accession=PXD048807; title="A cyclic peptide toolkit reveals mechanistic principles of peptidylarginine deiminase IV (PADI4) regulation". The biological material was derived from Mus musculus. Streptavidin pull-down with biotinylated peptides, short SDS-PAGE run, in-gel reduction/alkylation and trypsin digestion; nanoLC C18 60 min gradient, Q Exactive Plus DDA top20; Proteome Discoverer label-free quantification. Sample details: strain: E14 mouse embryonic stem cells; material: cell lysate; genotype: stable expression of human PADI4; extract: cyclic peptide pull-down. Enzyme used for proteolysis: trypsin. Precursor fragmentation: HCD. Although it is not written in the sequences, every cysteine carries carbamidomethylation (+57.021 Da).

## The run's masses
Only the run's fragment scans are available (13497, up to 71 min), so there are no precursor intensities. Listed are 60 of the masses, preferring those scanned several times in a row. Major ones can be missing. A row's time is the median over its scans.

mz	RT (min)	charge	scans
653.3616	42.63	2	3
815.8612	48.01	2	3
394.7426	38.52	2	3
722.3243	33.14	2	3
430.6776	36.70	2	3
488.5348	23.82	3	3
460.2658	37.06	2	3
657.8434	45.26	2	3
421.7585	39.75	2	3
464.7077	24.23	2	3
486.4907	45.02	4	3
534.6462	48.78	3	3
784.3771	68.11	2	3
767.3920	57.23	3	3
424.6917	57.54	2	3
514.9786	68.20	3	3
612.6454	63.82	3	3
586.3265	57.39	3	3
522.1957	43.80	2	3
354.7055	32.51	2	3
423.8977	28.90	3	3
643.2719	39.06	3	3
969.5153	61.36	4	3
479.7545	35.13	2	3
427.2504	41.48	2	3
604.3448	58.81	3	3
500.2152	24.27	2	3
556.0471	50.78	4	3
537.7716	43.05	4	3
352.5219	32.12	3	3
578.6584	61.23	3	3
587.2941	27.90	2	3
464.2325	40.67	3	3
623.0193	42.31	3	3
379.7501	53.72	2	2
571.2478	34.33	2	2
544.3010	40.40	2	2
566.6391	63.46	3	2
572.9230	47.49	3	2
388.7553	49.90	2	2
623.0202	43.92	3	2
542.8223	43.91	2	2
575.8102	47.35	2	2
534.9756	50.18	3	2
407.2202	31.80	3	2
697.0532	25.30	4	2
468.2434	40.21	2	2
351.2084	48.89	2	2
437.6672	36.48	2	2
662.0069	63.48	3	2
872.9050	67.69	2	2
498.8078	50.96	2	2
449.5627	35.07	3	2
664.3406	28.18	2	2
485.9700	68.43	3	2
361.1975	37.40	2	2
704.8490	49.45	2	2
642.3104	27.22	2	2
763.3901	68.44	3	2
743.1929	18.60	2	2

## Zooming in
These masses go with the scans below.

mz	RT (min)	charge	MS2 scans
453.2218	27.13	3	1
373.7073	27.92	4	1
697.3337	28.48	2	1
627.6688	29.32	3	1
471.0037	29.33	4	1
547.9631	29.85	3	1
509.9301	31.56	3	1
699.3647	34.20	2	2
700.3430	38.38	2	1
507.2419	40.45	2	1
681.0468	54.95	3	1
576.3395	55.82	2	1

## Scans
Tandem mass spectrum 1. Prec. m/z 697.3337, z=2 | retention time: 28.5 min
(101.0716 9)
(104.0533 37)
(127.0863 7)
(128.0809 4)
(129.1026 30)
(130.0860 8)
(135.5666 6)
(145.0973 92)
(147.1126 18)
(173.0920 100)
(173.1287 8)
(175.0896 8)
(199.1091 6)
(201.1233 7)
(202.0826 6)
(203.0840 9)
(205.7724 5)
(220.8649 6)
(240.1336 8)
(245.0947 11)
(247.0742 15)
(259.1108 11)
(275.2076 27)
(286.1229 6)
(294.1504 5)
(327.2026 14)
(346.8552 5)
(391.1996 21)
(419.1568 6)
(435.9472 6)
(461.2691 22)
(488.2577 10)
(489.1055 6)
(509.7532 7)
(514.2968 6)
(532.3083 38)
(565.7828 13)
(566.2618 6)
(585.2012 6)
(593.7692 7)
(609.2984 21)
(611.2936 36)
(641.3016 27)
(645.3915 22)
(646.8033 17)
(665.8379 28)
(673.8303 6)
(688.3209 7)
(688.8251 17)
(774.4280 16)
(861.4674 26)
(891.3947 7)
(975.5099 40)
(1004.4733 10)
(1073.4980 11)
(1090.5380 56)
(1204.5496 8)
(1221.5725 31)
Best match: TAMDNSEIAGEKK (prob. 99%)
Peak annotations: {"104.0533": "immonium M", "129.1026": "y1-18", "130.0860": "y1-17", "145.0973": "a2", "147.1126": "y1", "173.0920": "b2", "175.0896": "int AM-28", "202.0826": "int NS", "203.0840": "int AM", "247.0742": "int MD", "275.2076": "y2", "286.1229": "b3-18", "419.1568": "b4", "461.2691": "y4", "488.2577": "y9(2+)", "514.2968": "y5-18", "532.3083": "y5", "611.2936": "y11(2+)", "645.3915": "y6", "646.8033": "y12(2+)", "688.8251": "precursor-17(2+)", "774.4280": "y7", "861.4674": "y8", "975.5099": "y9", "1090.5380": "y10", "1204.5496": "y11-17", "1221.5725": "y11"}

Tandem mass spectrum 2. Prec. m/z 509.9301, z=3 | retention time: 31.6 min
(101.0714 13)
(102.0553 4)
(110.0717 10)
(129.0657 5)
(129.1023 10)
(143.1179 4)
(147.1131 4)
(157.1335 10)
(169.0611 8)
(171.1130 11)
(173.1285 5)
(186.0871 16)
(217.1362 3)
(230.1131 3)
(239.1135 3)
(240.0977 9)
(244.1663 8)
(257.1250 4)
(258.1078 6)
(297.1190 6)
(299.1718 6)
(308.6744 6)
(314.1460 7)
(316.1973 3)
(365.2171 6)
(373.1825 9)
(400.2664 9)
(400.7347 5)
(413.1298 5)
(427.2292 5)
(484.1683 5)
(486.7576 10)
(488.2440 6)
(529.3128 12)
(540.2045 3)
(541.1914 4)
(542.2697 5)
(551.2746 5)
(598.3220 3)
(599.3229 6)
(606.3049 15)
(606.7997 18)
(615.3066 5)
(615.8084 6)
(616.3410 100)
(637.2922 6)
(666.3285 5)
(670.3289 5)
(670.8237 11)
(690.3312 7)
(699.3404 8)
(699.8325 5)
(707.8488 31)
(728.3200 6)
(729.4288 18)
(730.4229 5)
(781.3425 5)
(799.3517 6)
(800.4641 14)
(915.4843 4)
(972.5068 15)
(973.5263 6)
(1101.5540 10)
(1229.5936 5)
Best match: IGQQEGDAISERPK (prob. 99%)
Peak annotations: {"101.0714": "immonium Q", "102.0553": "immonium E", "129.1023": "y1-18", "143.1179": "a2", "147.1131": "y1", "171.1130": "b2", "186.0871": "int GQ", "230.1131": "int QE-28", "240.0977": "int QE-18", "244.1663": "y2", "257.1250": "int QQ", "258.1078": "int QE", "299.1718": "b3", "308.6744": "y5(2+)", "314.1460": "int GQQ", "365.2171": "y6(2+)", "373.1825": "int SER", "400.2664": "y3", "400.7347": "y7(2+)", "427.2292": "b4", "486.7576": "y9(2+)", "529.3128": "y4", "542.2697": "y10-18(2+)", "551.2746": "y10(2+)", "598.3220": "y5-18", "599.3229": "y5-17", "606.3049": "y11-18(2+)", "606.7997": "y11-17(2+)", "615.3066": "y11(2+)", "615.8084": "y11(2+) M+1", "616.3410": "y5", "670.3289": "y12-18(2+)", "670.8237": "y12-17(2+)", "699.3404": "y13-17(2+)", "707.8488": "y13(2+)", "728.3200": "b7", "729.4288": "y6", "781.3425": "b8-18", "799.3517": "b8", "800.4641": "y7", "915.4843": "y8", "972.5068": "y9", "1101.5540": "y10", "1229.5936": "y11"}

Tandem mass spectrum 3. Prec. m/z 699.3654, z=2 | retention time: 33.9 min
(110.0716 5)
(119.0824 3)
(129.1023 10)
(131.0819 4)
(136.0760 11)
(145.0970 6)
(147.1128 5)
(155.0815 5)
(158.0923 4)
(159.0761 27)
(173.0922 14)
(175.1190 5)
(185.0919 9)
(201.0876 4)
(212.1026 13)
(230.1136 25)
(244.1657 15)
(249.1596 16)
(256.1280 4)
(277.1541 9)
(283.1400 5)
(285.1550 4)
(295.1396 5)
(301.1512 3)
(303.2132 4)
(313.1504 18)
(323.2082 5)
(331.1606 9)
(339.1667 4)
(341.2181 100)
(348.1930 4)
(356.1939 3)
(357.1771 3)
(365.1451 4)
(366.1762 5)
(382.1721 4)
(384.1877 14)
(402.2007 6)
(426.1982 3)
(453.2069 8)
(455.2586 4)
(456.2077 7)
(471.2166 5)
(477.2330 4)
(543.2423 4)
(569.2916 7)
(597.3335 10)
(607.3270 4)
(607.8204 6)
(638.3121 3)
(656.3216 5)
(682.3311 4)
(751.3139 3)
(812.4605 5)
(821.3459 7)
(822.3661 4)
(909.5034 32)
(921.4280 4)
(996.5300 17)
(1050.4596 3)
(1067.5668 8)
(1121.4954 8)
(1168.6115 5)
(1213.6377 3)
Best match: TGATASPSAEALPPK (prob. 99%)
Peak annotations: {"129.1023": "y1-18", "131.0819": "a2", "145.0970": "int AT-28", "147.1128": "y1", "155.0815": "int AT-18", "159.0761": "b2", "173.0922": "int AT", "185.0919": "int SP", "201.0876": "int AE", "212.1026": "b3-18", "230.1136": "b3", "244.1657": "y2", "256.1280": "int ASP", "301.1512": "int GATA", "313.1504": "b4-18", "323.2082": "y3-18", "331.1606": "b4", "341.2181": "y3", "357.1771": "int TASP", "384.1877": "b5-18", "402.2007": "b5", "455.2586": "y9(2+)", "456.2077": "int PSAEA", "471.2166": "b6-18", "569.2916": "int PSAEAL", "909.5034": "y9", "996.5300": "y10", "1067.5668": "y11", "1168.6115": "y12"}

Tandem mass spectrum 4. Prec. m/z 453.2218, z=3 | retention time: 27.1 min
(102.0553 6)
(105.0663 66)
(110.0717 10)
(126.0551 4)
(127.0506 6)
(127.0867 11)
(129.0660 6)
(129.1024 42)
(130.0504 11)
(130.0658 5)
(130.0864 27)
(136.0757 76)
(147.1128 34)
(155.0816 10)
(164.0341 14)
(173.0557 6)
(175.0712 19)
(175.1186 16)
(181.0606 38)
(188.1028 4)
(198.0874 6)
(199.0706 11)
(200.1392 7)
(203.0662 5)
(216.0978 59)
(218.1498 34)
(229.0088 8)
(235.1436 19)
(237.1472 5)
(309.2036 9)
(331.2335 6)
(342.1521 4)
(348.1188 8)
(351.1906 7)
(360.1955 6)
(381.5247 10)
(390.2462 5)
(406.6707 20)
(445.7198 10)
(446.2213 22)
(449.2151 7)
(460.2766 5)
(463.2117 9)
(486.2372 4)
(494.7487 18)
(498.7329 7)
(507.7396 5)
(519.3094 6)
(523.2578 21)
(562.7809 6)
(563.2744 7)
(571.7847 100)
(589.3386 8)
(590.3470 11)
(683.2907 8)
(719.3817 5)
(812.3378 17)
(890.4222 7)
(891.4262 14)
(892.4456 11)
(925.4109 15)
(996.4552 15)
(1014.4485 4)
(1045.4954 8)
Best match: SQPGPCRDEIAK (prob. 99%)
Peak annotations: {"102.0553": "immonium E", "129.1024": "y1-18", "130.0864": "y1-17", "147.1128": "y1", "188.1028": "a2", "198.0874": "b2-18", "199.0706": "b2-17", "200.1392": "y2-18", "216.0978": "b2", "218.1498": "y2", "331.2335": "y3", "381.5247": "y10(3+)", "446.2213": "y7(2+)", "449.2151": "b5-18", "460.2766": "y4", "486.2372": "y8-17(2+)", "494.7487": "y8(2+)", "523.2578": "y9(2+)", "562.7809": "y10-18(2+)", "563.2744": "y10-17(2+)", "571.7847": "y10(2+)", "683.2907": "int PGPCRD"}

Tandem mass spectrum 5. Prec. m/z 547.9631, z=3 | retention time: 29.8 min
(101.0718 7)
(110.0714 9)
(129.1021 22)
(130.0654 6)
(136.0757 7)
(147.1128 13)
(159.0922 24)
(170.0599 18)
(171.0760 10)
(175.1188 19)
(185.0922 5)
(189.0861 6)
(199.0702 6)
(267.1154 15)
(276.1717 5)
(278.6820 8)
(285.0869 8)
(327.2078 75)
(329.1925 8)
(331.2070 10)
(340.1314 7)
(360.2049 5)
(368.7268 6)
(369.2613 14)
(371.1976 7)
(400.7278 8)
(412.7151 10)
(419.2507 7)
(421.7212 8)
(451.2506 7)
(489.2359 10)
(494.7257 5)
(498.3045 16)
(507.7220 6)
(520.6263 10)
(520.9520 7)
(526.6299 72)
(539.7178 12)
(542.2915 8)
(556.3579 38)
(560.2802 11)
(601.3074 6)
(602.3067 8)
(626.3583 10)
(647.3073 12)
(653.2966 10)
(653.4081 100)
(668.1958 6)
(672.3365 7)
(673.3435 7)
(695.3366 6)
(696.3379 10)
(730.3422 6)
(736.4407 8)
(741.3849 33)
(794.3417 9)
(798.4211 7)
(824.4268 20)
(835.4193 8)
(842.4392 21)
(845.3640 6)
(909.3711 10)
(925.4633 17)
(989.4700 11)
Best match: RIVEQDTM(ox)PPKGVR (prob. 99%)
Peak annotations: {"101.0718": "immonium Q", "175.1188": "y1", "278.6820": "y5(2+)", "327.2078": "y6(2+)", "331.2070": "y3", "368.7268": "y7-64(2+)", "369.2613": "b3", "371.1976": "b6(2+)", "400.7278": "y7(2+)", "412.7151": "b7-18(2+)", "419.2507": "y8-64(2+)", "421.7212": "b7(2+)", "451.2506": "y8(2+)", "498.3045": "b4", "526.6299": "precursor-64(3+)", "542.2915": "precursor-17(3+)", "556.3579": "y5", "626.3583": "b5", "653.4081": "y6", "736.4407": "y7-64", "741.3849": "b6", "824.4268": "b7-18", "842.4392": "b7", "989.4700": "b8"}

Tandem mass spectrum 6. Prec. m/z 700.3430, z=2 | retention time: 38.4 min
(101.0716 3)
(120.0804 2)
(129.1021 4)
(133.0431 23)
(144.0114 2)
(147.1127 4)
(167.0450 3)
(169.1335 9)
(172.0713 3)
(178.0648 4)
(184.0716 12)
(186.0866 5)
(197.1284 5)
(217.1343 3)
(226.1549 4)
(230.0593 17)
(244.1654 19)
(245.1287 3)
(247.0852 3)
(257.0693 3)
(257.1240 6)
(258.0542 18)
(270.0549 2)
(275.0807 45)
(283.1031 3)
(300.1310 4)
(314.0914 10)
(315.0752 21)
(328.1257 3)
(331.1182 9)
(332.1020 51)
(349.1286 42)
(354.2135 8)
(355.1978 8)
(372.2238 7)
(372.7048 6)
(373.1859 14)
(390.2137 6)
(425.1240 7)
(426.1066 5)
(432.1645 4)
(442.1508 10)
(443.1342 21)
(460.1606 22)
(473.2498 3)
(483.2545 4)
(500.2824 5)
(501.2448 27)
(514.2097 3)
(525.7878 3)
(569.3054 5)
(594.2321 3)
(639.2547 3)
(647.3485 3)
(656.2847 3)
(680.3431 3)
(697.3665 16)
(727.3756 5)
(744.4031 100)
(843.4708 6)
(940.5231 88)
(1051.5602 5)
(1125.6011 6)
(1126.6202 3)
Best match: CNGQPVPFQQPK (prob. 99%)
Peak annotations: {"101.0716": "immonium Q", "120.0804": "immonium F", "129.1021": "y1-18", "133.0431": "a1", "147.1127": "y1", "169.1335": "int PV-28", "172.0713": "int NG", "186.0866": "int GQ", "197.1284": "int PV", "217.1343": "int PF-28", "226.1549": "y2-18", "244.1654": "y2", "245.1287": "int PF", "247.0852": "a2", "257.0693": "b2-18", "257.1240": "int QQ", "258.0542": "b2-17", "275.0807": "b2", "300.1310": "int NGQ", "314.0914": "b3-18", "315.0752": "b3-17", "332.1020": "b3", "354.2135": "y3-18", "355.1978": "y3-17", "372.2238": "y3", "372.7048": "y6(2+)", "373.1859": "int PFQ", "432.1645": "a4", "442.1508": "b4-18", "443.1342": "b4-17", "460.1606": "b4", "483.2545": "y4-17", "500.2824": "y4", "501.2448": "int PFQQ", "569.3054": "int PVPFQ", "639.2547": "b6-17", "647.3485": "y5", "656.2847": "b6", "697.3665": "int PVPFQQ", "727.3756": "y6-17", "744.4031": "y6", "843.4708": "y7", "940.5231": "y8", "1051.5602": "y9-17", "1125.6011": "y10"}

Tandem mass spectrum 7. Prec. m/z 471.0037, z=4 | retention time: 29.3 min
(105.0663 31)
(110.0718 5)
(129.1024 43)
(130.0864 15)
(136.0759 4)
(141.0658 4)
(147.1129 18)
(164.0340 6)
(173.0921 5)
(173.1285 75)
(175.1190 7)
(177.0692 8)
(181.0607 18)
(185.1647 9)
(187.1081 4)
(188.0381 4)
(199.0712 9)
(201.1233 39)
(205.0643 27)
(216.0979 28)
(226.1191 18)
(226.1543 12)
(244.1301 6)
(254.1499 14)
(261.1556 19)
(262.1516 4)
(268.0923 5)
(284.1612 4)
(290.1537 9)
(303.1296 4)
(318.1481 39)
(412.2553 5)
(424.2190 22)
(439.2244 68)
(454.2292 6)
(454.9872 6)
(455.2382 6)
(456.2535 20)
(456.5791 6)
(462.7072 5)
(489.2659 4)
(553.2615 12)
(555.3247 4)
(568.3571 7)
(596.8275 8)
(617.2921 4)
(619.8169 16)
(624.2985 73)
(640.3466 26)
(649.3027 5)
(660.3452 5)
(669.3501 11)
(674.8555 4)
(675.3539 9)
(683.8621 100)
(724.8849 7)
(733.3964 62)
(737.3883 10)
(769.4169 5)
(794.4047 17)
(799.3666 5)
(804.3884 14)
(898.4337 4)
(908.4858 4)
Best match: SQSLVSSQRPQDRPPAK (prob. 99%)
Peak annotations: {"129.1024": "y1-18", "130.0864": "y1-17", "147.1129": "y1", "199.0712": "b2-17", "201.1233": "y2-17", "216.0979": "b2", "303.1296": "b3", "412.2553": "y4", "489.2659": "y13(3+)", "568.3571": "y5", "596.8275": "y10(2+)", "640.3466": "y11(2+)", "674.8555": "y12-18(2+)", "675.3539": "y12-17(2+)", "683.8621": "y12(2+)", "724.8849": "y13-17(2+)", "733.3964": "y13(2+)", "908.4858": "y8"}

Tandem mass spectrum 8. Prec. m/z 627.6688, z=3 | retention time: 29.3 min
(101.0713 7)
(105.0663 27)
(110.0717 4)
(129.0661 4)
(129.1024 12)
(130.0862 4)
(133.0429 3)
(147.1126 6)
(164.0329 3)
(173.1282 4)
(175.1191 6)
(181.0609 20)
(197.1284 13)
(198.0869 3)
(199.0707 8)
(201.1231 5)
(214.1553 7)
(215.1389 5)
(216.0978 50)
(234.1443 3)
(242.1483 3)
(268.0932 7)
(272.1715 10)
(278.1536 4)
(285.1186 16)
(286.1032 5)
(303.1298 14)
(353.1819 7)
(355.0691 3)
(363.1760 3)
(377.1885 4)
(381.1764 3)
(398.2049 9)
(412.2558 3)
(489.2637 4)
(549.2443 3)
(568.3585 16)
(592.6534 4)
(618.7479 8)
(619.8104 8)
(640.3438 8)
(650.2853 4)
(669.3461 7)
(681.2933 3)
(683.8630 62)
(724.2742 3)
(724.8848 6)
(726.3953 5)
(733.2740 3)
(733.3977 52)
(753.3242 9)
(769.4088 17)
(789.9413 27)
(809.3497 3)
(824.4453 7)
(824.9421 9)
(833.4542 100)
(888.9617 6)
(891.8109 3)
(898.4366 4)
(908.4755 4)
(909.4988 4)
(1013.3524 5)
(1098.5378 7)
The same neutral mass as scan 7, at another charge and at about the same time. Recurring here: that scan's b2, b3, y1, y4, y5, y11(2+), y12(2+) and y13(2+).
Best match: SQSLVSSQRPQDRPPAK (prob. 99%)
Peak annotations: {"101.0713": "immonium Q", "129.1024": "y1-18", "130.0862": "y1-17", "147.1126": "y1", "198.0869": "b2-18", "199.0707": "b2-17", "201.1231": "y2-17", "216.0978": "b2", "285.1186": "b3-18", "286.1032": "b3-17", "303.1298": "b3", "398.2049": "b4-18", "412.2558": "y4", "568.3585": "y5", "640.3438": "y11(2+)", "683.8630": "y12(2+)", "724.8848": "y13-17(2+)", "733.3977": "y13(2+)", "789.9413": "y14(2+)", "824.4453": "y15-18(2+)", "824.9421": "y15-17(2+)", "833.4542": "y15(2+)"}

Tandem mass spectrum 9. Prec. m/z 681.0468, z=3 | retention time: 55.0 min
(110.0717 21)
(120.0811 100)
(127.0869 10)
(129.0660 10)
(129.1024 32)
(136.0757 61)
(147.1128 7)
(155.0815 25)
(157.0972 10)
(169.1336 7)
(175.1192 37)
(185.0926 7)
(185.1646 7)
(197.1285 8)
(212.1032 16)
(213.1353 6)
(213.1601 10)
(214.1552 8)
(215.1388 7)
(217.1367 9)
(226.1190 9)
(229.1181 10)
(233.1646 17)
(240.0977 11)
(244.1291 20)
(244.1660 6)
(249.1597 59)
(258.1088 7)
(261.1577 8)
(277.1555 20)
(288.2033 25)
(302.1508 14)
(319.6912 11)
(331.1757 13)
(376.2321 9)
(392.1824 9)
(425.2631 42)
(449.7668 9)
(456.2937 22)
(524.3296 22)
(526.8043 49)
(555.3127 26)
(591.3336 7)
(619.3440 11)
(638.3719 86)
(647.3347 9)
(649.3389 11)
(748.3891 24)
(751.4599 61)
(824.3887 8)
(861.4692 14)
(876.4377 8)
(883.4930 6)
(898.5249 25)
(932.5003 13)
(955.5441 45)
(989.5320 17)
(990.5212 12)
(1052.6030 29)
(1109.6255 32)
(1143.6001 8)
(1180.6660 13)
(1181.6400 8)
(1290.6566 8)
Best match: YIDKVEIAGPGFINVHLR (prob. 99%)
Peak annotations: {"110.0717": "immonium H", "120.0811": "immonium F", "127.0869": "int GP-28", "129.0660": "int AG", "136.0757": "immonium Y", "155.0815": "int GP", "175.1192": "y1", "212.1032": "int GPG", "213.1353": "y3(2+)", "226.1190": "int AGP", "229.1181": "int ID", "233.1646": "int FI-28", "244.1291": "int DK", "249.1597": "a2", "261.1577": "int FI", "277.1555": "b2", "288.2033": "y2", "302.1508": "int PGF", "319.6912": "y5(2+)", "376.2321": "y6(2+)", "392.1824": "b3", "425.2631": "y3", "449.7668": "y7(2+)", "524.3296": "y4", "526.8043": "y9(2+)", "555.3127": "y10(2+)", "619.3440": "b5", "638.3719": "y5", "748.3891": "b6", "751.4599": "y6", "861.4692": "b7", "898.5249": "y7", "932.5003": "b8", "955.5441": "y8", "989.5320": "b9", "1052.6030": "y9", "1109.6255": "y10", "1143.6001": "b11", "1180.6660": "y11", "1290.6566": "b12"}

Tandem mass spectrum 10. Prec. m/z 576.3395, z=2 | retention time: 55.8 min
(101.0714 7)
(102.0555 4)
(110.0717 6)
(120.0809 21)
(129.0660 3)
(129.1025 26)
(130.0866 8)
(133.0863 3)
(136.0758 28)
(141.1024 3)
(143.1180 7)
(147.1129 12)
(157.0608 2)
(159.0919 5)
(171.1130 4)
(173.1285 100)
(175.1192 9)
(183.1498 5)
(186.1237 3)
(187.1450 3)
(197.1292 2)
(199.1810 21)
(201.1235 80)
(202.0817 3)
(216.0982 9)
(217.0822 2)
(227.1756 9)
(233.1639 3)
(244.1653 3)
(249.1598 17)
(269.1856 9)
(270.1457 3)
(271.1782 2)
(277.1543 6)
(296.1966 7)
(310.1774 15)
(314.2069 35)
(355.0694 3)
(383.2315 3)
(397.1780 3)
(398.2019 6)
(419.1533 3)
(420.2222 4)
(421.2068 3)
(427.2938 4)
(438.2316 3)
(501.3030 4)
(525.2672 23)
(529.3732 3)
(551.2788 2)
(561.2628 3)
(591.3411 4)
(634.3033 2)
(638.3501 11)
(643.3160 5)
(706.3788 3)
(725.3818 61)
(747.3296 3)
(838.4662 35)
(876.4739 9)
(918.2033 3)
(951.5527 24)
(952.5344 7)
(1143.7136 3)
Best match: SLLLSISQYK (prob. 99%)
Peak annotations: {"101.0714": "immonium Q", "129.1025": "y1-18", "130.0866": "y1-17", "136.0758": "immonium Y", "147.1129": "y1", "173.1285": "a2", "199.1810": "int LL-28", "201.1235": "b2", "216.0982": "int SQ", "227.1756": "int LL", "296.1966": "b3-18", "310.1774": "y2", "314.2069": "b3", "420.2222": "y3-18", "421.2068": "y3-17", "427.2938": "b4", "438.2316": "y3", "525.2672": "y4", "638.3501": "y5", "725.3818": "y6", "838.4662": "y7", "951.5527": "y8"}

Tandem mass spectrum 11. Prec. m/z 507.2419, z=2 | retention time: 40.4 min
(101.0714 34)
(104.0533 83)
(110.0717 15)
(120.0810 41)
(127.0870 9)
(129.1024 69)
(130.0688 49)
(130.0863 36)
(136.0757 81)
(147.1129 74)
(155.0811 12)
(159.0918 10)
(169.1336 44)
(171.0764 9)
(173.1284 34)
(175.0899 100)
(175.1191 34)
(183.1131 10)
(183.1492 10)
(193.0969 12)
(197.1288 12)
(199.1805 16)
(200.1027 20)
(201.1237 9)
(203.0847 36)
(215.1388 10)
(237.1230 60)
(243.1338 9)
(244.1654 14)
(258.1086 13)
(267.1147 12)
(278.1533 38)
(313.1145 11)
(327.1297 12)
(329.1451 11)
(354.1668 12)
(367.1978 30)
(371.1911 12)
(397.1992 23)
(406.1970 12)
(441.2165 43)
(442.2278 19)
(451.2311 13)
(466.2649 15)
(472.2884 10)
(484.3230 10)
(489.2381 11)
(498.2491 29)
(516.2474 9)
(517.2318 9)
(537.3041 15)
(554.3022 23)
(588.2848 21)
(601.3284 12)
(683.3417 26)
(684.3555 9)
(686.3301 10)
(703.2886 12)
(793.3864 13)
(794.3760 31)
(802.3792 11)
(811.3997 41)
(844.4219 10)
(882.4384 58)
Best match: MAQELYMK (prob. 99%)
Peak annotations: {"101.0714": "immonium Q", "104.0533": "immonium M", "129.1024": "y1-18", "130.0863": "y1-17", "136.0757": "immonium Y", "147.1129": "y1", "175.0899": "a2", "200.1027": "int AQ", "203.0847": "b2", "215.1388": "int EL-28", "243.1338": "int EL", "258.1086": "int QE", "278.1533": "y2", "329.1451": "int AQE", "371.1911": "int QEL", "397.1992": "y6-18(2+)", "406.1970": "int ELY", "441.2165": "y3", "442.2278": "int AQEL", "554.3022": "y4", "683.3417": "y5", "793.3864": "y6-18", "794.3760": "y6-17", "811.3997": "y6", "882.4384": "y7"}

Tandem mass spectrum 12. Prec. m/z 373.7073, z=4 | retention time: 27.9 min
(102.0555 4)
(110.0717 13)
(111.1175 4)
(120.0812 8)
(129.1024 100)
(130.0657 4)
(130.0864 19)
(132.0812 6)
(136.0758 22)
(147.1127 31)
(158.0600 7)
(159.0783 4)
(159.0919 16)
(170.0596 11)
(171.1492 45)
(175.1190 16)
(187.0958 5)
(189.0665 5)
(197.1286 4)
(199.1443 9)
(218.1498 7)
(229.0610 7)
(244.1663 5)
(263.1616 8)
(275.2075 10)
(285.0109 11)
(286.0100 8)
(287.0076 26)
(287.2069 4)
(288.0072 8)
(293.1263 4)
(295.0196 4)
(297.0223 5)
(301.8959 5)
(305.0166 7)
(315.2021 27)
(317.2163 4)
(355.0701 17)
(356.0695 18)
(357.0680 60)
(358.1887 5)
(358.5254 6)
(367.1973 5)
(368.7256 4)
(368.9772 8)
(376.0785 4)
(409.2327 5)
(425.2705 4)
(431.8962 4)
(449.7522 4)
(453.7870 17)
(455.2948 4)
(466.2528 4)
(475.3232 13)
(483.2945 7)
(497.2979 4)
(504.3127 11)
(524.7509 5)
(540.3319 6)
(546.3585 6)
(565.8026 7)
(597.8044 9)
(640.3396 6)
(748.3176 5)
Best match: VVVKEEM(ox)DASIKK (prob. 99%)
Peak annotations: {"102.0555": "immonium E", "129.1024": "y1-18", "130.0864": "y1-17", "147.1127": "y1", "171.1492": "a2", "199.1443": "b2", "275.2075": "y2", "431.8962": "y11(3+)", "475.3232": "y4", "524.7509": "y9-18(2+)", "546.3585": "y5", "565.8026": "y10-64(2+)", "597.8044": "y10(2+)"}

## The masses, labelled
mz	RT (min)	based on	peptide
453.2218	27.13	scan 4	SQPGPCRDEIAK
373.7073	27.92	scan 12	VVVKEEM(ox)DASIKK
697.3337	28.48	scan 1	TAMDNSEIAGEKK
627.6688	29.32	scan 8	SQSLVSSQRPQDRPPAK
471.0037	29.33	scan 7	SQSLVSSQRPQDRPPAK
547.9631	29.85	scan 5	RIVEQDTM(ox)PPKGVR
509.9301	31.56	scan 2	IGQQEGDAISERPK
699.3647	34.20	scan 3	TGATASPSAEALPPK
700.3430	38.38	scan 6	CNGQPVPFQQPK
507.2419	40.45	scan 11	MAQELYMK
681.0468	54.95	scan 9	YIDKVEIAGPGFINVHLR
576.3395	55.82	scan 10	SLLLSISQYK